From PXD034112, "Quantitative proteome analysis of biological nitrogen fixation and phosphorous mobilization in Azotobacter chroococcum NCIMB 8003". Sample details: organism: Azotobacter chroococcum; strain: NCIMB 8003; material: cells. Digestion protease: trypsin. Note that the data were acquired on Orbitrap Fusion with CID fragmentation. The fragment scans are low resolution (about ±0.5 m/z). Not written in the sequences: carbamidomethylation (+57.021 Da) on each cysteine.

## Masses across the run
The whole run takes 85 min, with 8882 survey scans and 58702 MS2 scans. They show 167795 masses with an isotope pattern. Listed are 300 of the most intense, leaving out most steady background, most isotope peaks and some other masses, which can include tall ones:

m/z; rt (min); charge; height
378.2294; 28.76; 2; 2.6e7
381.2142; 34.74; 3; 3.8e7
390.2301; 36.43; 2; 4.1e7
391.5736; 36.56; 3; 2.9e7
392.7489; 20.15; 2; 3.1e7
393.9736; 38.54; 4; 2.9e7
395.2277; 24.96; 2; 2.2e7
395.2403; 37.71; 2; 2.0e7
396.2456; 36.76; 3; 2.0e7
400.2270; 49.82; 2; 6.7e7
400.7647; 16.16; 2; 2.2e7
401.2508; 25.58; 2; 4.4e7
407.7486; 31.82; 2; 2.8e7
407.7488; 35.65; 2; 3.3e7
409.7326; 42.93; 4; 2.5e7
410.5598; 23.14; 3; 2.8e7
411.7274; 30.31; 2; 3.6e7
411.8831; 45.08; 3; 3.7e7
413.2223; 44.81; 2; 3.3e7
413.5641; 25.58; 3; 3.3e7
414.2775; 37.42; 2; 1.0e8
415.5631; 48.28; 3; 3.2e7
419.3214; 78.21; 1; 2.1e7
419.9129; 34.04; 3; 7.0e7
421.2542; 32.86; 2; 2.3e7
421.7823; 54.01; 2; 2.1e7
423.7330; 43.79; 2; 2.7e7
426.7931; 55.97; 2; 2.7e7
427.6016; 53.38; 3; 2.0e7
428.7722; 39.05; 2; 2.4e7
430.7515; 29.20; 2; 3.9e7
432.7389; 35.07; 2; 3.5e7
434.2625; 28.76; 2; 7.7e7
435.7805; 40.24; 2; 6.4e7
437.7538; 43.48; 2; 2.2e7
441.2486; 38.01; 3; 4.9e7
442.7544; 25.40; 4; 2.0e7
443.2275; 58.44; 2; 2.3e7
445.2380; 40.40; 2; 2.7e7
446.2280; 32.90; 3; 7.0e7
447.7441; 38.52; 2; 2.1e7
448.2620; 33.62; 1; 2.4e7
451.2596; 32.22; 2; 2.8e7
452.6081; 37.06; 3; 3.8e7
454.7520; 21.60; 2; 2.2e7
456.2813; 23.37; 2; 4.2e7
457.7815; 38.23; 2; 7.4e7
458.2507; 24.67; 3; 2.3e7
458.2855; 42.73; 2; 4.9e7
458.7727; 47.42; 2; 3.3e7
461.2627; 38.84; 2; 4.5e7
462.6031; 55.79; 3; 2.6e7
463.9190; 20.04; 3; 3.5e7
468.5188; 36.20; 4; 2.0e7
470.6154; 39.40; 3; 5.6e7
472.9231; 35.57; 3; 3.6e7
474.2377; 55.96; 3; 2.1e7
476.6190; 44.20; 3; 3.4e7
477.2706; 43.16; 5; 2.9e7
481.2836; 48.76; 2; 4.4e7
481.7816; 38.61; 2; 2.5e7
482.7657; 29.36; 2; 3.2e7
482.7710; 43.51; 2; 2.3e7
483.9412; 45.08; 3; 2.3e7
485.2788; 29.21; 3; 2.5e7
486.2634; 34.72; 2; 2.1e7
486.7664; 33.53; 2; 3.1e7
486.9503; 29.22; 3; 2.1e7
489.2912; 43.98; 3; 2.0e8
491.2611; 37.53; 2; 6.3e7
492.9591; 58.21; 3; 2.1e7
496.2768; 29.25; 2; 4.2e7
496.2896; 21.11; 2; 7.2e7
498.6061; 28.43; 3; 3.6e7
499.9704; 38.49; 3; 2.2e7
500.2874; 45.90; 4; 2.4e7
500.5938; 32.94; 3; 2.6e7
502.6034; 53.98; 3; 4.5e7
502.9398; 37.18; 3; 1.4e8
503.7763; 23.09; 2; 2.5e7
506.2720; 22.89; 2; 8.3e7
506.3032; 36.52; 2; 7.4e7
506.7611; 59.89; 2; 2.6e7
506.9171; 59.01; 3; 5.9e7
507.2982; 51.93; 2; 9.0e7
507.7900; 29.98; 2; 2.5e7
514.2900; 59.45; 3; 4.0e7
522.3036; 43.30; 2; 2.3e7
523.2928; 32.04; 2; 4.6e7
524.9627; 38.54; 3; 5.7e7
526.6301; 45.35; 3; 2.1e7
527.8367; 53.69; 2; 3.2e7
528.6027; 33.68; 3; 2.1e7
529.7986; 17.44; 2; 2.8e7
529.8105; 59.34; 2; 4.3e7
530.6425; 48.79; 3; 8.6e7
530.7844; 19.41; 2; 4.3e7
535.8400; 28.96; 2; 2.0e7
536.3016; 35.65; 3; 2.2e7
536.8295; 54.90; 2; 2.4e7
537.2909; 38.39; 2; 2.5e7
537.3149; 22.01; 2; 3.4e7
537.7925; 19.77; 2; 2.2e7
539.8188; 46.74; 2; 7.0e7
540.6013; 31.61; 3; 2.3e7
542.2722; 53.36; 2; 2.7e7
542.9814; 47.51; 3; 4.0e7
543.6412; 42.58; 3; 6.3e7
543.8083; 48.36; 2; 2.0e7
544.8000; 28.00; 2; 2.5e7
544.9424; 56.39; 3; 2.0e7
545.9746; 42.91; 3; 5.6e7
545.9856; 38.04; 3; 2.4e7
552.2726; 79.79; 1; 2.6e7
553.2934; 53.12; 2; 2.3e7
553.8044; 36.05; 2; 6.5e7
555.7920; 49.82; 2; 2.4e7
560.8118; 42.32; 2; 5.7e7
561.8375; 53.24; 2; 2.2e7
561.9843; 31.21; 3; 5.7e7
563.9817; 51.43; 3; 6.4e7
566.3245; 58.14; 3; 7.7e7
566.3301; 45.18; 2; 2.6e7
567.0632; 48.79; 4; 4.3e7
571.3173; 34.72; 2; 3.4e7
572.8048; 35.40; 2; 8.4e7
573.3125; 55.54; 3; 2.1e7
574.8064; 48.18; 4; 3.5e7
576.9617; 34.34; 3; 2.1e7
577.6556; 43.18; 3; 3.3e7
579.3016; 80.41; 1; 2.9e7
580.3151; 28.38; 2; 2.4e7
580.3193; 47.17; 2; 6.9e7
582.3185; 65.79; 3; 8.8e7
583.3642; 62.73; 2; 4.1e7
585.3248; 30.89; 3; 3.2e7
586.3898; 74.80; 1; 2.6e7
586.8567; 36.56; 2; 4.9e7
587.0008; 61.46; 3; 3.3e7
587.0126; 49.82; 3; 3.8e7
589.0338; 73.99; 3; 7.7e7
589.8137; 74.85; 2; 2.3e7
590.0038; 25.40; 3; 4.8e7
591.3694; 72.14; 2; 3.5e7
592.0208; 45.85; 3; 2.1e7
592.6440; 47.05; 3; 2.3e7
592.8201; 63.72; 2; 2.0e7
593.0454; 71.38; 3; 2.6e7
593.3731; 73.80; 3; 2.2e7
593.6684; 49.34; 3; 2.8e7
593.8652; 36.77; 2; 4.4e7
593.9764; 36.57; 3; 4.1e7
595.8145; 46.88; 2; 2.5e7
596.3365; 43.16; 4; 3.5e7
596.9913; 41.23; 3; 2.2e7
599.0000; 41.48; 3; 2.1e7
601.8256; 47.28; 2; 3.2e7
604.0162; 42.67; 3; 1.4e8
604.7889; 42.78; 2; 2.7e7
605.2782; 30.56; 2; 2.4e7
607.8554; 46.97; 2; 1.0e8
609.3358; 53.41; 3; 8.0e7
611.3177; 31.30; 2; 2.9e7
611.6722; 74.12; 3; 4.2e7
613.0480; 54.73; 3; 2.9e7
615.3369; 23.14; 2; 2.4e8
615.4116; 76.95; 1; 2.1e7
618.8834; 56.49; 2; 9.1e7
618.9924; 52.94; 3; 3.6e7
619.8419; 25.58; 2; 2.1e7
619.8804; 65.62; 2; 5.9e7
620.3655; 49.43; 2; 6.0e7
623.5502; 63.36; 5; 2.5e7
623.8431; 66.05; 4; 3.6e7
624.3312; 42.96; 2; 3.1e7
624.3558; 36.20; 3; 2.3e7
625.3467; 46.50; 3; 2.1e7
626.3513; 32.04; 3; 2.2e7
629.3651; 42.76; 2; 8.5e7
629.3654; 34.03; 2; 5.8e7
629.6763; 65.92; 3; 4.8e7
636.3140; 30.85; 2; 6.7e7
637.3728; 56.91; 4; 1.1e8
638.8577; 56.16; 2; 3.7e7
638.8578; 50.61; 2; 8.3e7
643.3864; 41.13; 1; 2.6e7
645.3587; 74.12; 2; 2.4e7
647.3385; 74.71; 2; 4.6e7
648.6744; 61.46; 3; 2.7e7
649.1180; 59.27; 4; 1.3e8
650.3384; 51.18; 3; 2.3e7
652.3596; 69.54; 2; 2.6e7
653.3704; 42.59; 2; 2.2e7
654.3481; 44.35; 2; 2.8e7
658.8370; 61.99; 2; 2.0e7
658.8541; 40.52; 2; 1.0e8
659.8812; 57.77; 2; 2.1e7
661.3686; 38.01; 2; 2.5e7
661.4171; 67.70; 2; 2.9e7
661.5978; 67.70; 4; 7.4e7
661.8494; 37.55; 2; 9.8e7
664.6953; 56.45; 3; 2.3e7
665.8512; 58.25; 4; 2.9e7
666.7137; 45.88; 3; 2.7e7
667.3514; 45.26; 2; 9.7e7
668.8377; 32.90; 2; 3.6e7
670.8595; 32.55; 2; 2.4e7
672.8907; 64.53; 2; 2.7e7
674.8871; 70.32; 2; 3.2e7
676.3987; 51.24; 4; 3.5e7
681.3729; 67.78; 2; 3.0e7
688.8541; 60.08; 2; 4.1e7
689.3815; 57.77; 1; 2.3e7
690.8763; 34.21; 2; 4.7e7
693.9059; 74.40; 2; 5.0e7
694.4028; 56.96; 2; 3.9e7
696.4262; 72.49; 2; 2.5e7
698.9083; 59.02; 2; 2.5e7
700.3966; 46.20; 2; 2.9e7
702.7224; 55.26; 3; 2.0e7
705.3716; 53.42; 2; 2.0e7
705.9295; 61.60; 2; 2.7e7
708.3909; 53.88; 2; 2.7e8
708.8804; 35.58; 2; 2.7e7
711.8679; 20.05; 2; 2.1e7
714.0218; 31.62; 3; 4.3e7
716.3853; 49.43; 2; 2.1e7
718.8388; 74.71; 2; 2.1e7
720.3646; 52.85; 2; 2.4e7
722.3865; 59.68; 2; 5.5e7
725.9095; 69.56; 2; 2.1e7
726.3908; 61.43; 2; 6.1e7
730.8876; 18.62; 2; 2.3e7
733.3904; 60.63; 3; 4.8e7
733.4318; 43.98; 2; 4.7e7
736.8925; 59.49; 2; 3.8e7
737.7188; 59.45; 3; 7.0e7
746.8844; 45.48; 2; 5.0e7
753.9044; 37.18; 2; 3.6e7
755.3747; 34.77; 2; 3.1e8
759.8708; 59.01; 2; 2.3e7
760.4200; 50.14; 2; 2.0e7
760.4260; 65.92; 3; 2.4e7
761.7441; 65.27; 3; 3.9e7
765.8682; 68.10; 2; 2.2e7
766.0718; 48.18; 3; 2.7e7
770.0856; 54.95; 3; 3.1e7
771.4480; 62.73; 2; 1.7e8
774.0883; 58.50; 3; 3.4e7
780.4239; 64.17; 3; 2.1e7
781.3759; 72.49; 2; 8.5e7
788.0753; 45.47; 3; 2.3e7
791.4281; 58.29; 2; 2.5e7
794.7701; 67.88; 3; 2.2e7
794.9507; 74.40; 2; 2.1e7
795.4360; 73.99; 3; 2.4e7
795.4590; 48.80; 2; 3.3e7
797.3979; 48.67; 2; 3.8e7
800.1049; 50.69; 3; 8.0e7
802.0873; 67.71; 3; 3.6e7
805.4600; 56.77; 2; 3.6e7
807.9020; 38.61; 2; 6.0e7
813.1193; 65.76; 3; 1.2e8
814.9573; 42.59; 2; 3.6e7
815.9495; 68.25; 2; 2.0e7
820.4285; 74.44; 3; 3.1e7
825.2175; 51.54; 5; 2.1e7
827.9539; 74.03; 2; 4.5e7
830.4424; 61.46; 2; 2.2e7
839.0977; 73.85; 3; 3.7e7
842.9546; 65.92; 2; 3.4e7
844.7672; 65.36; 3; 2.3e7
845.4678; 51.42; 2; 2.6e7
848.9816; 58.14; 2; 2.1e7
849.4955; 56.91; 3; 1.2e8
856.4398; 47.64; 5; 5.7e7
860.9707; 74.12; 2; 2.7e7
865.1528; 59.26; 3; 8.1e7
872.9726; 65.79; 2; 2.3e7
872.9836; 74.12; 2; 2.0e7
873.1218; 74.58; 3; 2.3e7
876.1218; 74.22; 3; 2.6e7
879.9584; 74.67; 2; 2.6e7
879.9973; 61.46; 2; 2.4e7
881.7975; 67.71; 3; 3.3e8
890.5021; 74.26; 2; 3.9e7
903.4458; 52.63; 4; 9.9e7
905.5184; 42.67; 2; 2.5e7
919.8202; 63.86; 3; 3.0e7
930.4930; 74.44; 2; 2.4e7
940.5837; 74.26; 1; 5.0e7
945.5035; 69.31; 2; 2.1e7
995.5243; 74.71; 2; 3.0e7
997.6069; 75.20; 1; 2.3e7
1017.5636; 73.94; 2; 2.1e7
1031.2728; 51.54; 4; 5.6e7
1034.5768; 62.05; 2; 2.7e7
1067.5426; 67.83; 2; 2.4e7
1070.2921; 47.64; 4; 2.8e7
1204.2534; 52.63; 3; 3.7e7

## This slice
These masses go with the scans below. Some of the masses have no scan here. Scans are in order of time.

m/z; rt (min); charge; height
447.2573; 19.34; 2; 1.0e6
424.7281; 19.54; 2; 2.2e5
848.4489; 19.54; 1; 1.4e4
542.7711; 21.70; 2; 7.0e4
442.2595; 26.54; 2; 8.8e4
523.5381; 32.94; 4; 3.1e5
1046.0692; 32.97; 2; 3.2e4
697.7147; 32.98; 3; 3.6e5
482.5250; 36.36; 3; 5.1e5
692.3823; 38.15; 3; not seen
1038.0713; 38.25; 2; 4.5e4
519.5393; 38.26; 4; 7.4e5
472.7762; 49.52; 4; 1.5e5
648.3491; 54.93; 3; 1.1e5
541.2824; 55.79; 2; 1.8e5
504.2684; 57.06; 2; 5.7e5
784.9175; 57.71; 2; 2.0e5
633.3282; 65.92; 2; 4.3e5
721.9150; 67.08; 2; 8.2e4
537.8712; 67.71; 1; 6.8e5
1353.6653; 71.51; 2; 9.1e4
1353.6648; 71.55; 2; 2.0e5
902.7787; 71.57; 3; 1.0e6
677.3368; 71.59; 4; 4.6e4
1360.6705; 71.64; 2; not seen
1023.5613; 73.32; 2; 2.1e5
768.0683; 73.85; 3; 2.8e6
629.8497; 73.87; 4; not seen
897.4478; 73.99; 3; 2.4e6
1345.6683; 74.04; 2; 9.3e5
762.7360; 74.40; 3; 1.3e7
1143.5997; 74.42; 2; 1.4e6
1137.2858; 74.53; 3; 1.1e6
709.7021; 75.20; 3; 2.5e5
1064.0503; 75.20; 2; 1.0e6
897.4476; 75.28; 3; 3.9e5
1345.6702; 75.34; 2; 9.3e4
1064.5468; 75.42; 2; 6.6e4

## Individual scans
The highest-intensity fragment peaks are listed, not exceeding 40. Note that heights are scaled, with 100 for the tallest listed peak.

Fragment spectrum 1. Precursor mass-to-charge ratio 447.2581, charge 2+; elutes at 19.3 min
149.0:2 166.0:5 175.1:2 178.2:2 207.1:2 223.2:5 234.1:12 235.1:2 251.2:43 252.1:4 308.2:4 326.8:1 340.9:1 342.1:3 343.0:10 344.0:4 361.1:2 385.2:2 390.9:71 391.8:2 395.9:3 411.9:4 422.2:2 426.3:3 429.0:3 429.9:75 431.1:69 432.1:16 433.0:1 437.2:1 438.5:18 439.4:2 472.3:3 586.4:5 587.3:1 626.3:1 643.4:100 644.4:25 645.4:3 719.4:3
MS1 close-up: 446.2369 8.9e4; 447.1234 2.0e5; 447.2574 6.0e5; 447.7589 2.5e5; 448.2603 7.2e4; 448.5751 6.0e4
Likeliest peptide: IHGNSPIR
Probability correct: 99%
Explained peaks: 175.1 y1 | 223.2 a2 | 234.1 b2-17 | 251.2 b2 | 308.2 b3 | 390.9 y7^2 | 422.2 b4 | 438.5 parent-18^2 | 472.3 y4 | 586.4 y5 | 587.3 y5 M+1 | 643.4 y6 | 644.4 y6 M+1 | 719.4 b7

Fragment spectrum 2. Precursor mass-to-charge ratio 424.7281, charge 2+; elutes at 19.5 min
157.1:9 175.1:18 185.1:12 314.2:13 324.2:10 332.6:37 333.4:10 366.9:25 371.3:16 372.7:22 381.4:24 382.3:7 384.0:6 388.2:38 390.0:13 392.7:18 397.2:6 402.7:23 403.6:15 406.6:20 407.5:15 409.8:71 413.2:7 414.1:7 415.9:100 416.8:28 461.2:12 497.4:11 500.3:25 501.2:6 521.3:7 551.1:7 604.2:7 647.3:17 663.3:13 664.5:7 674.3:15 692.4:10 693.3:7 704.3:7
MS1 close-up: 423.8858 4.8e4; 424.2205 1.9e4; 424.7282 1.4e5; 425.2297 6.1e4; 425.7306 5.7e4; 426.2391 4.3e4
Likeliest peptide: SPFEGRR
Probability correct: 95%
Explained peaks: 157.1 a2 or y1-18 | 175.1 y1 | 185.1 b2 | 314.2 b3-18 or y2-17 | 332.6 y5^2 | 371.3 y3-17 | 381.4 y6^2 | 388.2 y3 | 415.9 parent-18^2 | 461.2 b4 | 647.3 y5-17 | 674.3 b6

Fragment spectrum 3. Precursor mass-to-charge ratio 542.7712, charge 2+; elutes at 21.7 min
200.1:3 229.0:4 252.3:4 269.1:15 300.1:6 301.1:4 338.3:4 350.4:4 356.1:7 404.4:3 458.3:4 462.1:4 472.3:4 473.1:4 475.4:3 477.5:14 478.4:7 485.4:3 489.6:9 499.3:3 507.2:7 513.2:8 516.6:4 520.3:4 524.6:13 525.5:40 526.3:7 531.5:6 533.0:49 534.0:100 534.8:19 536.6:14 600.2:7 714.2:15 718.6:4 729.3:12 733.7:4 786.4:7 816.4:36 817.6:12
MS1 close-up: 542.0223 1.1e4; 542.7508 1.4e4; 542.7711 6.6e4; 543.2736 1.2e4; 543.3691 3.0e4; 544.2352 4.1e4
Likeliest peptide: MHSESPIQR
Probability correct: 99%
Explained peaks: 269.1 b2 | 356.1 b3 | 477.5 y8^2 | 534.0 parent-18^2 | 729.3 y6 | 816.4 y7 | 817.6 y7 M+1

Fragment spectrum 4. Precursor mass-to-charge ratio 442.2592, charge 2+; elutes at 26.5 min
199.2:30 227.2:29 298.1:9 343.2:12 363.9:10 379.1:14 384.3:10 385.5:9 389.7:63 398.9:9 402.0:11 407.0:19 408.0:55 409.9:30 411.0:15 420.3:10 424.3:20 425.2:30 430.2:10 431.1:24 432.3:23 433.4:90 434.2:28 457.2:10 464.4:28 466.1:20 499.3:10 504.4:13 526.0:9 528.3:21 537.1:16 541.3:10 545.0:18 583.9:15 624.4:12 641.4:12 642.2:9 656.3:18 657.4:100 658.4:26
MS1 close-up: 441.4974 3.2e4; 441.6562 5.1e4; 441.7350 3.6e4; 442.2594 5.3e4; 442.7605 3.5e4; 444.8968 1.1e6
Likeliest peptide: IIEANPAR
Probability correct: 90%
Explained peaks: 199.2 a2 | 227.2 b2 | 343.2 y3 | 433.4 parent-18^2 | 457.2 y4 | 528.3 y5 | 541.3 b5 | 657.4 y6 | 658.4 y6 M+1

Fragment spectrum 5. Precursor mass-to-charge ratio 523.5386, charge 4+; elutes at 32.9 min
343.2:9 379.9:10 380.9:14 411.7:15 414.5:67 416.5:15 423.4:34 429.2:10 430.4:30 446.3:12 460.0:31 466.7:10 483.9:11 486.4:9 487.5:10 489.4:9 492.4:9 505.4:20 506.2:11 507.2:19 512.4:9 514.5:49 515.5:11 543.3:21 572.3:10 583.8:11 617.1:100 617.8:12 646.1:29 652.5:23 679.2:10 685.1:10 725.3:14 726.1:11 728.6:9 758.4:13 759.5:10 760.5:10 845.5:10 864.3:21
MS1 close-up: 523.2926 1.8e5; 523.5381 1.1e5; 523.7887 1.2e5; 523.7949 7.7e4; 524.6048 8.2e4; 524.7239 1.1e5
Likeliest peptide: GVM(+15.99)KVSAVAPEHQVVEAPAR
Probability correct: 90%
Explained peaks: 343.2 y3 | 414.5 y4 | 430.4 b9^2 | 543.3 y5 | 617.1 y11^2 | 652.5 y12^2 | 725.3 b14^2

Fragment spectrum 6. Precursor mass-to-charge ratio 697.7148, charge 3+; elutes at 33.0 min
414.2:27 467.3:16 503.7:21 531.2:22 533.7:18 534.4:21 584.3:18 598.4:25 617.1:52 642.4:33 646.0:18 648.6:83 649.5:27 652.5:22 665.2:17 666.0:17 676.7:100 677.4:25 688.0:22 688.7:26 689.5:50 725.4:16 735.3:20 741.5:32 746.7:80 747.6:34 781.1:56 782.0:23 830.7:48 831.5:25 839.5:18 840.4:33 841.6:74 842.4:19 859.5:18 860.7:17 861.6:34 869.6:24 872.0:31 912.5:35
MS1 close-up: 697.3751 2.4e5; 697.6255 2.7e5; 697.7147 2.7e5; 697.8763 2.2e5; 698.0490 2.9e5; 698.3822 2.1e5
The same neutral mass as scan 5, at another charge and at about the same time. Recurring here: scan 5's b14^2, y4, y11^2 and y12^2.
Likeliest peptide: GVM(+15.99)KVSAVAPEHQVVEAPAR
Probability correct: 99%
Explained peaks: 414.2 y4 | 531.2 b5 | 534.4 b11-18^2 | 617.1 y11^2 | 642.4 y6 | 646.0 y18^3 | 652.5 y12^2 | 689.5 b7 | 725.4 b14^2 | 741.5 y7 | 781.1 y15^2 | 830.7 y16^2 | 839.5 b16^2 | 859.5 b9 | 869.6 y8

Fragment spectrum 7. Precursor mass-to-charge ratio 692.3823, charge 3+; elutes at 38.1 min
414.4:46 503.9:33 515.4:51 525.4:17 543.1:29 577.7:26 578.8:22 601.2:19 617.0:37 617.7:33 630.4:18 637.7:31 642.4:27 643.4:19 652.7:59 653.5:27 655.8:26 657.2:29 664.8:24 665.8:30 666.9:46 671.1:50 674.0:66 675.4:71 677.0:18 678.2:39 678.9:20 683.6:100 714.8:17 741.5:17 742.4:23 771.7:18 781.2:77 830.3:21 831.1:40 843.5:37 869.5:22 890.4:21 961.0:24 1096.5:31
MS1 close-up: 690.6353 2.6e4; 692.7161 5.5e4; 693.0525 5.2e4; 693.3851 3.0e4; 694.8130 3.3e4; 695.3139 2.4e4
Relative to scan 6, the neutral mass is about 16.00 Da lighter. Recurring here: scan 6's y4, y6, y7, y8, y11^2, y12^2, y15^2 and y16^2. Shifted by that mass: that scan's b5 to 515.4, b9 to 843.5.
Likeliest peptide: GVMKVSAVAPEHQVVEAPAR
Probability correct: 99%
Explained peaks: 414.4 y4 | 503.9 y9^2 | 515.4 b5 | 525.4 y5-18 | 543.1 y5 | 617.0 y11^2 | 642.4 y6 | 652.7 y12^2 | 741.5 y7 | 781.2 y15^2 | 830.3 y16^2 | 843.5 b9 | 869.5 y8

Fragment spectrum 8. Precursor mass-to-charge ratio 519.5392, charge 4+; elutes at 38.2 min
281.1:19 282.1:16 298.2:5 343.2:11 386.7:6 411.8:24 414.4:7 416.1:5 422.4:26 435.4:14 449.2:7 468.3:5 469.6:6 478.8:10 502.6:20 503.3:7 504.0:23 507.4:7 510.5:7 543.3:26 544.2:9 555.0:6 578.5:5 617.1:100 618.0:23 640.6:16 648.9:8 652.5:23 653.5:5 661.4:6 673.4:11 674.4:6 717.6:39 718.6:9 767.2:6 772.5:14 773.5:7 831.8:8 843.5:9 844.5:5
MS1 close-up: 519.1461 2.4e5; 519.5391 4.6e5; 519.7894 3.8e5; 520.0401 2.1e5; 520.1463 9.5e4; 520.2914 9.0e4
The same neutral mass as scan 7, in a different charge state and at about the same time. Shared peaks include that scan's b9, y4, y5, y9^2, y11^2 and y12^2.
Likeliest peptide: GVMKVSAVAPEHQVVEAPAR
Probability correct: 99%
Explained peaks: 343.2 y3 | 411.8 y11^3 | 414.4 y4 | 422.4 b9^2 | 435.4 y8^2 or y12^3 | 478.8 b14^3 | 504.0 y9^2 | 543.3 y5 | 544.2 y5 M+1 | 617.1 y11^2 | 640.6 y18^3 | 652.5 y12^2 | 673.4 b7 | 674.4 b7 M+1 | 717.6 b14^2 | 767.2 b15^2 | 772.5 b8 | 773.5 b8 M+1 | 843.5 b9 | 844.5 b9 M+1

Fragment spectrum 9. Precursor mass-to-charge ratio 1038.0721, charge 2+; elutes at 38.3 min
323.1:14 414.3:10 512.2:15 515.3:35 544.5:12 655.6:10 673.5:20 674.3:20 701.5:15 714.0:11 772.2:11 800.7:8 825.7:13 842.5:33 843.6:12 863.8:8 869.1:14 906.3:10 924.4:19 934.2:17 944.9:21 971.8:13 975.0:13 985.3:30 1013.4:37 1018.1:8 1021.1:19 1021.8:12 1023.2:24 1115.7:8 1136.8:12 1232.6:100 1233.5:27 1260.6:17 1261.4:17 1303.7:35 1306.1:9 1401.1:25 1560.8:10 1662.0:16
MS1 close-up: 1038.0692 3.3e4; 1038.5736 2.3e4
Same neutral mass as scan 8, in a different charge state and at about the same time. Shared peaks include scan 8's b7, b8 and y4.
Likeliest peptide: GVMKVSAVAPEHQVVEAPAR
Probability correct: 90%
Explained peaks: 414.3 y4 | 515.3 b5 | 673.5 b7 | 772.2 b8 | 1232.6 y11 | 1233.5 y11 M+1 | 1303.7 y12 | 1560.8 y15 | 1662.0 b16

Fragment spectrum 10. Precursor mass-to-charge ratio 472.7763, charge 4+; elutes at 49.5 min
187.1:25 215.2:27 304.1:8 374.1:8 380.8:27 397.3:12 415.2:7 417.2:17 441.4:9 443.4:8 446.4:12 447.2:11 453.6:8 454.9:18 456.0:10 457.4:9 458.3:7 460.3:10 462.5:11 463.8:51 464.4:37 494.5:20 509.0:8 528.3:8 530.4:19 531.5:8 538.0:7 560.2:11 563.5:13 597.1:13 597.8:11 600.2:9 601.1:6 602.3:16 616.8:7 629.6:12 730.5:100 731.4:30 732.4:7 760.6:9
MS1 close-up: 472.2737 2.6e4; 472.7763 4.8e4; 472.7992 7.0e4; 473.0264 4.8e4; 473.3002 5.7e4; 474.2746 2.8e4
Likeliest peptide: VTKITLNMGLGEAIGDKK
Probability correct: 90%
Explained peaks: 380.8 y7^2 | 494.5 y10^2 | 560.2 y5 or y11^2 | 563.5 y16^3 | 597.1 y17^3 | 616.8 y12^2 | 629.6 b12^2 | 760.6 y7

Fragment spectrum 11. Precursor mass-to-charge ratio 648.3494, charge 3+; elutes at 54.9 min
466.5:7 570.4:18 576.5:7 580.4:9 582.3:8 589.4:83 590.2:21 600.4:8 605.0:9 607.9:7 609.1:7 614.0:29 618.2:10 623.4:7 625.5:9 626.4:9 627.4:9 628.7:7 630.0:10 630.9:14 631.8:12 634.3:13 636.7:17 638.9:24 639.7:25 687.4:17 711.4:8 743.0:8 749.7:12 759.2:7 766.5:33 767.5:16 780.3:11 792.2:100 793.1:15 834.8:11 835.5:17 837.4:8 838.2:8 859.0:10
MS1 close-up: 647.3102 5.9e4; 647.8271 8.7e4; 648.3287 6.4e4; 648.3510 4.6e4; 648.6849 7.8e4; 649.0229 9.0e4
Likeliest peptide: LKSAGLPVPDQGPEFMTR
Probability correct: 90%
Explained peaks: 570.4 b6 | 582.3 b12^2 | 589.4 y10^2 | 630.9 b13^2 | 638.9 y11^2 | 687.4 y12^2 | 766.5 b8 | 767.5 b8 M+1 | 780.3 y6 | 837.4 y7

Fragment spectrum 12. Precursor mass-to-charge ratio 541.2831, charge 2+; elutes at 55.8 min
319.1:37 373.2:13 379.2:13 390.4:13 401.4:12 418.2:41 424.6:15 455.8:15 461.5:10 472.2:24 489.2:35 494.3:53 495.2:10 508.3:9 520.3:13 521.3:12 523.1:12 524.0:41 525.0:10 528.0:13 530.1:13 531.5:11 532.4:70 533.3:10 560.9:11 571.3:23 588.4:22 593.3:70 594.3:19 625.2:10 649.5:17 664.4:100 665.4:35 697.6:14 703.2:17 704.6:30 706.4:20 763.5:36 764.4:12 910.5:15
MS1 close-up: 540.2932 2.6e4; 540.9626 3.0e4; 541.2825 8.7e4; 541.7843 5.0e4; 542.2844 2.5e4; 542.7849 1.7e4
Likeliest peptide: GNFVAVDFGR
Probability correct: 99%
Explained peaks: 319.1 b3 | 379.2 y3 | 418.2 b4 | 455.8 y8^2 | 472.2 b5-17 | 489.2 b5 | 494.3 y4 | 495.2 y4 M+1 | 532.4 parent-18^2 | 571.3 b6-17 | 588.4 b6 | 593.3 y5 | 594.3 y5 M+1 | 664.4 y6 | 665.4 y6 M+1 | 703.2 b7 | 763.5 y7 | 764.4 y7 M+1 | 910.5 y8

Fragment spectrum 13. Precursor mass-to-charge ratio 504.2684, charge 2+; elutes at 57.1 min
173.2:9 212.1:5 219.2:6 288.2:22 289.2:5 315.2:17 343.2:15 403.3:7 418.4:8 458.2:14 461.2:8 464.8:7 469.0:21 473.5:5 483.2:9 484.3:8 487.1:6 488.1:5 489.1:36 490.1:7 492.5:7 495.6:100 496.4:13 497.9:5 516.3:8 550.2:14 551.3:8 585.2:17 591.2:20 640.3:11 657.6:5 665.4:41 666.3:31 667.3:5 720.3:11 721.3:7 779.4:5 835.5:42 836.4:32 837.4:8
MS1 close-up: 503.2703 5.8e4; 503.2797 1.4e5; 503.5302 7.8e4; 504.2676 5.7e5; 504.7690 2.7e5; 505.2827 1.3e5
Likeliest peptide: ATGLDFDLR
Probability correct: 99%
Explained peaks: 173.2 b2 | 212.1 b3-18 | 288.2 y2 | 315.2 a4 | 343.2 b4 | 403.3 y3 | 418.4 y7^2 | 458.2 b5 | 469.0 y8^2 | 495.6 parent-18^2 | 550.2 y4 | 665.4 y5 | 720.3 b7 | 721.3 b7 M+1 | 835.5 y7

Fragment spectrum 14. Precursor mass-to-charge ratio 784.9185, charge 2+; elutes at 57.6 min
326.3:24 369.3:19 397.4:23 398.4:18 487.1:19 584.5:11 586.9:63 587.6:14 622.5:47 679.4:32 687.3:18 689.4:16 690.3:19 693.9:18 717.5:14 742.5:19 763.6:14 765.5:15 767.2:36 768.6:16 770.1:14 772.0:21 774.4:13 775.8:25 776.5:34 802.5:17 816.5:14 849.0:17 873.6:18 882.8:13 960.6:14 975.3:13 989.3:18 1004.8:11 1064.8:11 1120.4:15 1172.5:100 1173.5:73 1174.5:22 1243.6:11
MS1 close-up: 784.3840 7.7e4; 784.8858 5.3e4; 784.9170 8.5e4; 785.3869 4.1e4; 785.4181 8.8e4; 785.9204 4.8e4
Likeliest peptide: VLLAPSGDEPASAWR
Probability correct: 90%
Explained peaks: 326.3 b3 | 369.3 a4 | 397.4 b4 | 586.9 y11^2 | 622.5 y12^2 | 687.3 y6 | 775.8 parent-18^2 | 816.5 y7 | 1172.5 y11 | 1173.5 y11 M+1 | 1243.6 y12

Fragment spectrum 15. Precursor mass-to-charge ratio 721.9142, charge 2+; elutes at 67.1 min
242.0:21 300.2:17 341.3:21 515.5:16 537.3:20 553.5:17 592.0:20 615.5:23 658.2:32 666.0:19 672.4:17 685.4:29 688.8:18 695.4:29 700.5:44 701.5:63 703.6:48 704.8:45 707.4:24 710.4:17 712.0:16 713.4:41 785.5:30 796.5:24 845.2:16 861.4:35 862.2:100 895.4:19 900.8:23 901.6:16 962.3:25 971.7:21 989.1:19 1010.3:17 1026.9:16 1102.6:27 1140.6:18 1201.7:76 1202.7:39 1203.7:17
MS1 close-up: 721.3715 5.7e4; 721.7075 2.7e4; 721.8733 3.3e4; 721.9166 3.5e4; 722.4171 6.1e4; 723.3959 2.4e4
Likeliest peptide: IQVMADGLQALGVK
Probability correct: 99%
Explained peaks: 242.0 b2 | 341.3 b3 | 515.5 a5 | 615.5 y6 | 658.2 b6 | 785.5 y8 | 900.8 y9 | 901.6 y9 M+1 | 971.7 y10 | 1102.6 y11 | 1140.6 b11 | 1201.7 y12 | 1202.7 y12 M+1

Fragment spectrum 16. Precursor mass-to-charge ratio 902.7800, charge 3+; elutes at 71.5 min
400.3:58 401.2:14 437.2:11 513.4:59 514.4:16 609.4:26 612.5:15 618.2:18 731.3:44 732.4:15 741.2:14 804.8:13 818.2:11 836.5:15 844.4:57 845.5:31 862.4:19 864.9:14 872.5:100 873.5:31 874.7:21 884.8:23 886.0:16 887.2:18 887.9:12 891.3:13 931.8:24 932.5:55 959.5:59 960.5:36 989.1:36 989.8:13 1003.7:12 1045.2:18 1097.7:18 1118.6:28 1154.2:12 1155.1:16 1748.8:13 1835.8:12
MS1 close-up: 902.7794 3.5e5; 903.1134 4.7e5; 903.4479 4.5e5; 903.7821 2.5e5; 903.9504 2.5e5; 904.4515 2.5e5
Likeliest peptide: CGDADVIIAGGQENM(+15.99)SLSPYVLPGAR
Probability correct: 90%
Explained peaks: 400.3 y4 | 401.2 y4 M+1 | 513.4 y5 | 514.4 y5 M+1 | 612.5 y6 | 618.2 b6 | 731.3 b7 | 732.4 b7 M+1 | 818.2 b16^2 | 844.4 b8 | 845.5 b8 M+1 | 872.5 y8 | 873.5 y8 M+1 | 874.7 b17^2 | 931.8 y18^2 | 959.5 y9 | 960.5 y9 M+1 | 1045.2 y20^2 | 1097.7 b21^2 | 1154.2 b22^2

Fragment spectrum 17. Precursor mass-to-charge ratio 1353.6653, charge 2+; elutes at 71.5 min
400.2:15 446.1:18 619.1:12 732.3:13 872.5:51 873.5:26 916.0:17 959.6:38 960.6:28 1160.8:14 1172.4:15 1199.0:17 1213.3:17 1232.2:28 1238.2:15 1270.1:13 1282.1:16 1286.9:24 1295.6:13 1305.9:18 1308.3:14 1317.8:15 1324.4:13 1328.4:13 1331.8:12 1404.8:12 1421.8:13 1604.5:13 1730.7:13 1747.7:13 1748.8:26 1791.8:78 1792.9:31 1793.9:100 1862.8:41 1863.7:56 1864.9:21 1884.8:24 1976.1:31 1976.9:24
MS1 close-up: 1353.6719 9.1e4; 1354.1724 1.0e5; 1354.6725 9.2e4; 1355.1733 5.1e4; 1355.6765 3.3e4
The same neutral mass as scan 16, in a different charge state and at about the same time. Recurring here: scan 16's y4, y8 and y9.
Likeliest peptide: CGDADVIIAGGQENM(+15.99)SLSPYVLPGAR
Probability correct: 90%
Explained peaks: 400.2 y4 | 872.5 y8 | 873.5 y8 M+1 | 959.6 y9 | 960.6 y9 M+1 | 1730.7 b17-17 | 1747.7 b17 | 1791.8 y17 | 1792.9 y17 M+1 | 1862.8 y18 | 1863.7 y18 M+1 | 1976.1 y19 | 1976.9 y19 M+1

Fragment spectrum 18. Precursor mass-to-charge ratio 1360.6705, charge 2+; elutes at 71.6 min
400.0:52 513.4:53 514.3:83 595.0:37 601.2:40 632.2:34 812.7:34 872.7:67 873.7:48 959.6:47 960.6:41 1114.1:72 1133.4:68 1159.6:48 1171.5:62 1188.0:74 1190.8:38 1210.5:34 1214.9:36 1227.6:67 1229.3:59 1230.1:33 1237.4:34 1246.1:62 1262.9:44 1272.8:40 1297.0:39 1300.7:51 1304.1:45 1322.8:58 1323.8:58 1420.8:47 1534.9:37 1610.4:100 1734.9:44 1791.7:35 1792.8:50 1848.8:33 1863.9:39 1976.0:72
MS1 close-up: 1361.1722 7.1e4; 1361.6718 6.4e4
Likeliest peptide: no peptide assigned

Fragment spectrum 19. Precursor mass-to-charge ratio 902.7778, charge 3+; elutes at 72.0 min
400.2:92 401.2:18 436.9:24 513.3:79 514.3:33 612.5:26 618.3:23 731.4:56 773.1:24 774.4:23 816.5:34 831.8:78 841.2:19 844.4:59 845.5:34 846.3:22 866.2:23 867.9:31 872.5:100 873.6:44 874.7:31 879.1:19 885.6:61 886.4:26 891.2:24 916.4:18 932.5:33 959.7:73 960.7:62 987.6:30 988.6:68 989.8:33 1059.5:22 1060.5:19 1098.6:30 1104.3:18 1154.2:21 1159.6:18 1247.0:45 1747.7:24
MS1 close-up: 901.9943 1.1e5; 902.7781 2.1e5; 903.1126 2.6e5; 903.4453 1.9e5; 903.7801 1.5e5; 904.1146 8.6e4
The same neutral mass as scan 17, at another charge and at about the same time. The peaks in common include scan 17's b17, y4, y8 and y9.
Likeliest peptide: CGDADVIIAGGQENM(+15.99)SLSPYVLPGAR
Probability correct: 90%
Explained peaks: 400.2 y4 | 401.2 y4 M+1 | 436.9 y8^2 | 513.3 y5 | 514.3 y5 M+1 | 612.5 y6 | 618.3 b6 | 731.4 b7 | 774.4 b15^2 | 844.4 b8 | 845.5 b8 M+1 | 867.9 y16^2 | 872.5 y8 | 873.6 y8 M+1 | 959.7 y9 | 988.6 y19^2 | 1154.2 b22^2 | 1159.6 y11 | 1747.7 b17

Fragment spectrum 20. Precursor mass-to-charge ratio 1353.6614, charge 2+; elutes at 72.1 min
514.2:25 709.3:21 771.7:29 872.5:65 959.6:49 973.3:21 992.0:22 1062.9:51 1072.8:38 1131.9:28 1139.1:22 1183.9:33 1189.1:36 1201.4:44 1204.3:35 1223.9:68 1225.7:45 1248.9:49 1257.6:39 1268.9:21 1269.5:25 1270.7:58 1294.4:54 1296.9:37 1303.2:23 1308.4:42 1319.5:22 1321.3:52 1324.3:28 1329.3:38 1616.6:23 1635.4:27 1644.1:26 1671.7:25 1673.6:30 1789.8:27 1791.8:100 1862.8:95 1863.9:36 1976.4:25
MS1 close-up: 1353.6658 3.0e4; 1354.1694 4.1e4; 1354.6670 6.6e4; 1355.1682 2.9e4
The same precursor as scan 17. Shared peaks include scan 17's y8, y9, y17 and y18.
Likeliest peptide: CGDADVIIAGGQENM(+15.99)SLSPYVLPGAR
Probability correct: 60%
Explained peaks: 872.5 y8 | 959.6 y9 | 1072.8 y10 | 1269.5 b13-17 | 1616.6 b16-18 | 1791.8 y17 | 1862.8 y18 | 1863.9 y18 M+1

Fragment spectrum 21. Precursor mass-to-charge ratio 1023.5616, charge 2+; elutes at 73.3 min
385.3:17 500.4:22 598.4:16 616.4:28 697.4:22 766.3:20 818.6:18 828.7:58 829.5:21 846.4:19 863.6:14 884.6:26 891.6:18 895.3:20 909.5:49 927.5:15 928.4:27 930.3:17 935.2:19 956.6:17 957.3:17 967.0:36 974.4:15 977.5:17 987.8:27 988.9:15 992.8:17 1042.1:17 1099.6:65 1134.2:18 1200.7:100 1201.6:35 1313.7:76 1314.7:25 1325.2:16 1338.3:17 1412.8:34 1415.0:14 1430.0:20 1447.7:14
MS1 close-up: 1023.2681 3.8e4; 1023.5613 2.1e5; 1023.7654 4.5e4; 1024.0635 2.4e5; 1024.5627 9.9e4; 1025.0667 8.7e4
Likeliest peptide: IGFGSTAVITGDVTQVDLPR
Probability correct: 99%
Explained peaks: 385.3 y3 | 500.4 y4 | 616.4 b7-18 | 818.6 a9 | 846.4 b9 | 927.5 y8 | 967.0 y19^2 | 1099.6 y10 | 1200.7 y11 | 1201.6 y11 M+1 | 1313.7 y12 | 1314.7 y12 M+1 | 1412.8 y13 | 1447.7 b15

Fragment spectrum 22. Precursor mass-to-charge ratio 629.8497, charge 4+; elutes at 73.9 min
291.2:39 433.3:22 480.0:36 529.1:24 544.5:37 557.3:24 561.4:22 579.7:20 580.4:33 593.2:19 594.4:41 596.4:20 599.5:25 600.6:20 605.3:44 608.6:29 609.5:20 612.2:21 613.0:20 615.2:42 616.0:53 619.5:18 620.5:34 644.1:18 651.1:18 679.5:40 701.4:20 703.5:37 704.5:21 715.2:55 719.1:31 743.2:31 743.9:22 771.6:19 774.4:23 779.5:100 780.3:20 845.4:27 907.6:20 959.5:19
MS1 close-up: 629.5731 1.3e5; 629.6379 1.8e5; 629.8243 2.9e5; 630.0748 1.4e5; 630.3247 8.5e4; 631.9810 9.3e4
Likeliest peptide: no reliable match

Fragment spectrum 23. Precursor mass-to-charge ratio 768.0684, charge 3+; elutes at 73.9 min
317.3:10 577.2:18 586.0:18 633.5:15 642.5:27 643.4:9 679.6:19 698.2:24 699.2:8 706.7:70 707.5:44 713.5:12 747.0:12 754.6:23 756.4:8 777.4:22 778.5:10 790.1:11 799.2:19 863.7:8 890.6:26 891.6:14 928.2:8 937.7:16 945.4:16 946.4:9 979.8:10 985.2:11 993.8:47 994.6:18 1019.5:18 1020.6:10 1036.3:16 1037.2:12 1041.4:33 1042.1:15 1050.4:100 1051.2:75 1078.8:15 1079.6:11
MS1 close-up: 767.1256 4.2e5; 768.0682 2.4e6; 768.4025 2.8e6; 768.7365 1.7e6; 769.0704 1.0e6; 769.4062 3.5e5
Likeliest peptide: AGTDDLRESPQLELAEM(+15.99)LIGK
Probability correct: 99%
Explained peaks: 317.3 y3 | 586.0 b11^2 | 633.5 b12-18^2 | 642.5 b12^2 | 679.6 y12^2 | 706.7 b13^2 | 777.4 y7 | 778.5 y7 M+1 | 790.1 b15-18^2 | 799.2 b15^2 | 863.7 b16^2 | 890.6 y8 | 891.6 y8 M+1 | 945.4 b9 | 946.4 b9 M+1 | 979.8 y17^2 | 993.8 b18^2 | 1019.5 y9 | 1020.6 y9 M+1 | 1050.4 b19^2 | 1078.8 b20^2 or y19-18^2

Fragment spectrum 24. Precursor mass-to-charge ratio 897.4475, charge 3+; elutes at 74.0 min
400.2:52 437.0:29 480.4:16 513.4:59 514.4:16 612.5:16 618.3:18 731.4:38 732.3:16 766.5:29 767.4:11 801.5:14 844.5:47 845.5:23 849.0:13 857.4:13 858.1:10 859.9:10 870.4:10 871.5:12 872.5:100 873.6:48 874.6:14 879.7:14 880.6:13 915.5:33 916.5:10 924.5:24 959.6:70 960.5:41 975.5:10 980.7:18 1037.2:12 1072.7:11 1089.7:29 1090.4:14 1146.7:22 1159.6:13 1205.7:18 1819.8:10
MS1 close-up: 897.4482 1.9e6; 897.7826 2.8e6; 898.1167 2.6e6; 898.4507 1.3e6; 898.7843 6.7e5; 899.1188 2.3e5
Relative to scan 19, this peptide measures about 15.99 Da lighter. Shared peaks include scan 19's b8, y4, y5, y6, y8, y8^2, y9 and y11. Shifted by that mass, divided by the ion's charge: scan 19's b15^2 to 766.5, y16^2 to 859.9, y19^2 to 980.7.
Likeliest peptide: CGDADVIIAGGQENMSLSPYVLPGAR
Probability correct: 99%
Explained peaks: 400.2 y4 | 437.0 y8^2 | 480.4 y9^2 | 513.4 y5 | 514.4 y5 M+1 | 612.5 y6 | 618.3 b6 | 731.4 b7 | 732.3 b7 M+1 | 766.5 b15^2 | 844.5 b8 | 845.5 b8 M+1 | 857.4 b17-18^2 | 859.9 y16^2 | 872.5 y8 | 873.6 y8 M+1 | 915.5 b9 | 916.5 b9 M+1 | 959.6 y9 | 960.5 y9 M+1 | 980.7 y19^2 | 1037.2 y20^2 | 1072.7 y10 | 1089.7 b21^2 | 1159.6 y11

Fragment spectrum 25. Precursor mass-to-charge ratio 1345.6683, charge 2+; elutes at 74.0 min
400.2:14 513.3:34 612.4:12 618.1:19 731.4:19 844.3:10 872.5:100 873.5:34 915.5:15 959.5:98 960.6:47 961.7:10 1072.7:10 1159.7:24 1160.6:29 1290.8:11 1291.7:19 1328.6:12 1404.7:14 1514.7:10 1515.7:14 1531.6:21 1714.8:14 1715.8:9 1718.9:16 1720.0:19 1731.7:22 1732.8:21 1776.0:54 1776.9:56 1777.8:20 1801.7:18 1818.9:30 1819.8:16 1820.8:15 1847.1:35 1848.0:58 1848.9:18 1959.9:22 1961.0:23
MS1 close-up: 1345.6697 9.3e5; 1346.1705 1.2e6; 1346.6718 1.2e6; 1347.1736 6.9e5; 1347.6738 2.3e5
The same neutral mass as scan 24, in a different charge state and at about the same time. The peaks in common include scan 24's b9, y4, y5, y6, y8, y9, y10 and y11.
Likeliest peptide: CGDADVIIAGGQENMSLSPYVLPGAR
Probability correct: 99%
Explained peaks: 400.2 y4 | 513.3 y5 | 612.4 y6 | 618.1 b6 | 731.4 b7 | 844.3 b8 | 872.5 y8 | 873.5 y8 M+1 | 915.5 b9 | 959.5 y9 | 960.6 y9 M+1 | 1072.7 y10 | 1159.7 y11 | 1290.8 y12 | 1404.7 y13 | 1514.7 b15-17 | 1515.7 y14-18 | 1531.6 b15 | 1714.8 b17-17 | 1715.8 b17-17 M+1 | 1718.9 y16 | 1720.0 y16 M+1 | 1731.7 b17 | 1732.8 b17 M+1 | 1776.0 y17 | 1776.9 y17 M+1 | 1801.7 b18-17 | 1818.9 b18 | 1819.8 b18 M+1 | 1847.1 y18 | 1959.9 y19 | 1961.0 y19 M+1

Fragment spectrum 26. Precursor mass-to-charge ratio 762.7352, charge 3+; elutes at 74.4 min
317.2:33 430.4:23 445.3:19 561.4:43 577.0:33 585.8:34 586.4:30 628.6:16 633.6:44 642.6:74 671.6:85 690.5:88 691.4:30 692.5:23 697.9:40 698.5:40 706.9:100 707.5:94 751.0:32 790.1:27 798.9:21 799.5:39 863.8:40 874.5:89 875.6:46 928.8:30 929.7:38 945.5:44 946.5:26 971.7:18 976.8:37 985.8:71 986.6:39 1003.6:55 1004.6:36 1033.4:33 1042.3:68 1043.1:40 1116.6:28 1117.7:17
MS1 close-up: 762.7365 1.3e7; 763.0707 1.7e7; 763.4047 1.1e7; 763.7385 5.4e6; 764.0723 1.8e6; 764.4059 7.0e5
Compared with scan 23, the neutral mass is about 16.00 Da lighter. Shared peaks include that scan's b9, b11^2, b12^2, b13^2, b15^2, b16^2 and y3. Shifted by that mass, divided by the ion's charge: that scan's b18^2 to 985.8, b19^2 to 1042.3, y8 to 874.5, y9 to 1003.6, y12^2 to 671.6.
Likeliest peptide: AGTDDLRESPQLELAEMLIGK
Probability correct: 99%
Explained peaks: 317.2 y3 | 430.4 y4 | 561.4 y5 | 585.8 b11^2 | 642.6 b12^2 | 671.6 y12^2 | 690.5 y6 | 691.4 y6 M+1 | 706.9 b13^2 | 790.1 b15-18^2 | 798.9 b15^2 | 863.8 b16^2 | 874.5 y8 | 875.6 y8 M+1 | 928.8 b17^2 | 945.5 b9 | 946.5 b9 M+1 | 971.7 y17^2 | 985.8 b18^2 | 1003.6 y9 | 1004.6 y9 M+1 | 1042.3 b19^2 | 1116.6 y10 | 1117.7 y10 M+1

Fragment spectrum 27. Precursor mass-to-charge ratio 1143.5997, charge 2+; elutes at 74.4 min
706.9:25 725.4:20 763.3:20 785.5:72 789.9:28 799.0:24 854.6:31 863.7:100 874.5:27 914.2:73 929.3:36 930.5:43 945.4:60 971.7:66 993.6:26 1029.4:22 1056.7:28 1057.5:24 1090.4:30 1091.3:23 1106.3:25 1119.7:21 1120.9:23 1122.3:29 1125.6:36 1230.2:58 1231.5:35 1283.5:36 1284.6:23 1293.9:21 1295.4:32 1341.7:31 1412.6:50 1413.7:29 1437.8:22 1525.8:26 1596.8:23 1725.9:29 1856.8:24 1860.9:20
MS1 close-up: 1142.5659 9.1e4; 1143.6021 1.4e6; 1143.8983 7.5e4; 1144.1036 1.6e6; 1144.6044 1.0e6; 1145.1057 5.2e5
Same neutral mass as scan 26, at another charge and at about the same time. The peaks in common include scan 26's b9, b13^2, b15^2, b16^2, y8 and y17^2.
Likeliest peptide: AGTDDLRESPQLELAEMLIGK
Probability correct: 99%
Explained peaks: 706.9 b13^2 | 763.3 b14^2 | 799.0 b15^2 | 863.7 b16^2 | 874.5 y8 | 914.2 y16^2 | 945.4 b9 | 971.7 y17^2 | 1283.5 b12 | 1284.6 b12 M+1 | 1341.7 y12 | 1412.6 b13 | 1413.7 b13 M+1 | 1525.8 b14 | 1596.8 b15 | 1725.9 b16 | 1856.8 b17

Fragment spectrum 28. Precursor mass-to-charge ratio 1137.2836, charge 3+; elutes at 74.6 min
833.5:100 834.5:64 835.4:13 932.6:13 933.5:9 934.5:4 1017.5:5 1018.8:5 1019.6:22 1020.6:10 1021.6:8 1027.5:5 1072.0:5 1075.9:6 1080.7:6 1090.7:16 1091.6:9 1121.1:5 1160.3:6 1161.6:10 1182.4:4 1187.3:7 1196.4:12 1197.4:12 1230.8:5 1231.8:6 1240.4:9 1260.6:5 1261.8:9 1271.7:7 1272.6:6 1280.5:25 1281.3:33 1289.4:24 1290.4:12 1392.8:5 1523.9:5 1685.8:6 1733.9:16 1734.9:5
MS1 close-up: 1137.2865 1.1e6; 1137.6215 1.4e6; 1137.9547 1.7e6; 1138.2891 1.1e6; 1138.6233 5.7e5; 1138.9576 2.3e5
Likeliest peptide: EILDSRGNPTVEAVVTLAGGAVGIASVPSGASTGTR
Probability correct: 60%
Explained peaks: 833.5 y9 | 834.5 y9 M+1 | 932.6 y10 | 1019.6 y11 | 1020.6 y11 M+1 | 1075.9 b22^2 | 1090.7 y12 | 1091.6 y12 M+1 | 1187.3 b25-18^2 | 1196.4 b25^2 | 1230.8 b26-18^2 | 1260.6 y14 | 1280.5 b27-18^2 | 1289.4 b27^2

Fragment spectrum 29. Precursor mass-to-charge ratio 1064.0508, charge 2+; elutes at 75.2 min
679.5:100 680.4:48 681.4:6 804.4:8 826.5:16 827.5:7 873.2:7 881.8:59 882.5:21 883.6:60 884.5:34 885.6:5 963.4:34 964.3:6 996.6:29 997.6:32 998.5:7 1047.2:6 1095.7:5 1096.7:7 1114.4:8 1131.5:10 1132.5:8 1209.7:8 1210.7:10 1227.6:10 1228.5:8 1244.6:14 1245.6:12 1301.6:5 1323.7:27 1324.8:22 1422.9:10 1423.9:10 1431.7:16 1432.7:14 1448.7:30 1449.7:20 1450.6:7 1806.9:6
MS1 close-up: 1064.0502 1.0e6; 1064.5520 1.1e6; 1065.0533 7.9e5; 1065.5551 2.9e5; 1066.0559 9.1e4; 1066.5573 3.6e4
Likeliest peptide: SDYPNQVNNVLGFPFIFR
Probability correct: 99%
Explained peaks: 679.5 y5 | 680.4 y5 M+1 | 804.4 b7 | 826.5 y6 | 827.5 y6 M+1 | 881.8 y15^2 | 883.6 y7 | 884.5 y7 M+1 | 963.4 y16^2 | 996.6 y8 | 1095.7 y9 | 1131.5 b10 | 1132.5 b10 M+1 | 1209.7 y10 | 1227.6 b11-17 | 1228.5 b11-17 M+1 | 1244.6 b11 | 1245.6 b11 M+1 | 1301.6 b12 | 1323.7 y11 | 1324.8 y11 M+1 | 1422.9 y12 | 1423.9 y12 M+1 | 1431.7 b13-17 | 1432.7 b13-17 M+1 | 1448.7 b13 | 1449.7 b13 M+1

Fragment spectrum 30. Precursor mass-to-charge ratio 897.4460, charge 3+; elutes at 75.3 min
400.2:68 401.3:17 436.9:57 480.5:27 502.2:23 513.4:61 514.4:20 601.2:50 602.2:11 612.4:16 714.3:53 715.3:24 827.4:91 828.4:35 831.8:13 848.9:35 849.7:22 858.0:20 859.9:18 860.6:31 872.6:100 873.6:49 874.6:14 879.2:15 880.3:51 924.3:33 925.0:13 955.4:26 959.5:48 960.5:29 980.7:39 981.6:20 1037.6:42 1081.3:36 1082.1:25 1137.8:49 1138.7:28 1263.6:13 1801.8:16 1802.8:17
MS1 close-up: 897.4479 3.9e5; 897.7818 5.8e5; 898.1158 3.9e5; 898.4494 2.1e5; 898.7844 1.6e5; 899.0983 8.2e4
Same precursor as scan 24. Shared peaks include scan 24's y5, y6, y8, y8^2, y9, y9^2, y16^2 and y19^2.
Likeliest peptide: CGDADVIIAGGQENMSLSPYVLPGAR
Probability correct: 90%
Explained peaks: 400.2 y4 | 401.3 y4 M+1 | 436.9 y8^2 | 480.5 y9^2 | 502.2 b5-17 | 513.4 y5 | 514.4 y5 M+1 | 612.4 y6 | 831.8 y15^2 | 859.9 y16^2 | 872.6 y8 | 873.6 y8 M+1 | 924.3 y18^2 | 959.5 y9 | 960.5 y9 M+1 | 980.7 y19^2 | 1801.8 b18-17 | 1802.8 b18-17 M+1

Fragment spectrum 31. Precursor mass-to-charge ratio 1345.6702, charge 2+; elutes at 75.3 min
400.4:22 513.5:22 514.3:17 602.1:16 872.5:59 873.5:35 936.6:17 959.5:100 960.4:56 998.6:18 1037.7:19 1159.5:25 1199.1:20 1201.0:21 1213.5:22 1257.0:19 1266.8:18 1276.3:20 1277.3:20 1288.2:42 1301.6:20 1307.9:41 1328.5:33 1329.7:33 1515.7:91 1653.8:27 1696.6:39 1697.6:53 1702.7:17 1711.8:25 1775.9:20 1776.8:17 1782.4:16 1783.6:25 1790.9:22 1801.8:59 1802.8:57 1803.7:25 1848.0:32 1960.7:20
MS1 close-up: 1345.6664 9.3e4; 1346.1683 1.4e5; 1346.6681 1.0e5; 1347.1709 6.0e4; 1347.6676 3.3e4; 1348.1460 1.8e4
The same precursor as scan 25. The peaks in common include scan 25's y4, y5, y8, y9, y11 and y17.
Likeliest peptide: CGDADVIIAGGQENMSLSPYVLPGAR
Probability correct: 60%
Explained peaks: 400.4 y4 | 513.5 y5 | 872.5 y8 | 873.5 y8 M+1 | 959.5 y9 | 960.4 y9 M+1 | 1159.5 y11 | 1775.9 y17 | 1776.8 y17 M+1 | 1801.8 b18-17 | 1802.8 b18-17 M+1

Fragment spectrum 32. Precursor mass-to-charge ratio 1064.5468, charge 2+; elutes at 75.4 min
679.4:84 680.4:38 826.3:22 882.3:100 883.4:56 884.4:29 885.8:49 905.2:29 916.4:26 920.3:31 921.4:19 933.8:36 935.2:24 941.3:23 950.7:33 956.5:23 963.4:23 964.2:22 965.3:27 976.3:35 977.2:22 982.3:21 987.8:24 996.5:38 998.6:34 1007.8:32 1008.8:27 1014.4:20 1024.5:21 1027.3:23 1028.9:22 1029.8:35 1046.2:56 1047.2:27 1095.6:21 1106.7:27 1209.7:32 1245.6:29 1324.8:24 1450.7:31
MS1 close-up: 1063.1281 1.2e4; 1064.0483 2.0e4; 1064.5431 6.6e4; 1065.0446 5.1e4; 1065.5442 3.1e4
Relative to scan 29, the neutral mass is about 0.99 Da heavier. The peaks in common include scan 29's y5, y6, y8, y9 and y10.
Likeliest peptide: SDYPNQVN(+0.98)NVLGFPFIFR
Probability correct: 70%
Competing matches: SDYPN(+0.98)QVNNVLGFPFIFR [10%]; SDYPNQVNN(+0.98)VLGFPFIFR [10%]; SDYPNQ(+0.98)VNNVLGFPFIFR [5%]
The peaks do not settle the modification site.
Explained peaks, assuming the first: 679.4 y5 | 680.4 y5 M+1 | 826.3 y6 | 996.5 y8 | 1095.6 y9 | 1209.7 y10 | 1245.6 b11 | 1324.8 y11

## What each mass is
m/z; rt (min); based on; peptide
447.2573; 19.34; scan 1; IHGNSPIR
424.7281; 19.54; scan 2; SPFEGRR
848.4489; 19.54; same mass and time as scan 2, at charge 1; SPFEGRR
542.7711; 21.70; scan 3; MHSESPIQR
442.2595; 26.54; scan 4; IIEANPAR
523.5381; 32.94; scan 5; GVM(+15.99)KVSAVAPEHQVVEAPAR
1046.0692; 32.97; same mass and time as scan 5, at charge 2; GVM(+15.99)KVSAVAPEHQVVEAPAR
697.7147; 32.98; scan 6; GVM(+15.99)KVSAVAPEHQVVEAPAR
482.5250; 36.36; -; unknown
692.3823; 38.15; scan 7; GVMKVSAVAPEHQVVEAPAR
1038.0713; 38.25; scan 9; GVMKVSAVAPEHQVVEAPAR
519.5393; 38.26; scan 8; GVMKVSAVAPEHQVVEAPAR
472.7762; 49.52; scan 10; VTKITLNMGLGEAIGDKK
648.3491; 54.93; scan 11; LKSAGLPVPDQGPEFMTR
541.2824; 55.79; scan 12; GNFVAVDFGR
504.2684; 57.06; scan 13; ATGLDFDLR
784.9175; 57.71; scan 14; VLLAPSGDEPASAWR
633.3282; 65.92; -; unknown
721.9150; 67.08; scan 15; IQVMADGLQALGVK
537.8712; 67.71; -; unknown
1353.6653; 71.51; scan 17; CGDADVIIAGGQENM(+15.99)SLSPYVLPGAR
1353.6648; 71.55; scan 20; CGDADVIIAGGQENM(+15.99)SLSPYVLPGAR (uncertain)
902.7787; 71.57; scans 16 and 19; CGDADVIIAGGQENM(+15.99)SLSPYVLPGAR
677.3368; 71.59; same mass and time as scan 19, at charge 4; CGDADVIIAGGQENM(+15.99)SLSPYVLPGAR
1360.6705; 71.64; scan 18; unknown
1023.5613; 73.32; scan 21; IGFGSTAVITGDVTQVDLPR
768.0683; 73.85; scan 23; AGTDDLRESPQLELAEM(+15.99)LIGK
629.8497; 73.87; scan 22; unknown
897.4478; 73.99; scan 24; CGDADVIIAGGQENMSLSPYVLPGAR
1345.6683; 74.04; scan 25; CGDADVIIAGGQENMSLSPYVLPGAR
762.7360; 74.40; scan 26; AGTDDLRESPQLELAEMLIGK
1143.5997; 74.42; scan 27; AGTDDLRESPQLELAEMLIGK
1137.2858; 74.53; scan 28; EILDSRGNPTVEAVVTLAGGAVGIASVPSGASTGTR (uncertain)
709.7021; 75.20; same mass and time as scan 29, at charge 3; SDYPNQVNNVLGFPFIFR
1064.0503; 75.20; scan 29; SDYPNQVNNVLGFPFIFR
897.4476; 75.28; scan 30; CGDADVIIAGGQENMSLSPYVLPGAR
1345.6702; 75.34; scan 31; CGDADVIIAGGQENMSLSPYVLPGAR (uncertain)
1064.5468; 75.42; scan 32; SDYPNQVN(+0.98)NVLGFPFIFR (site uncertain)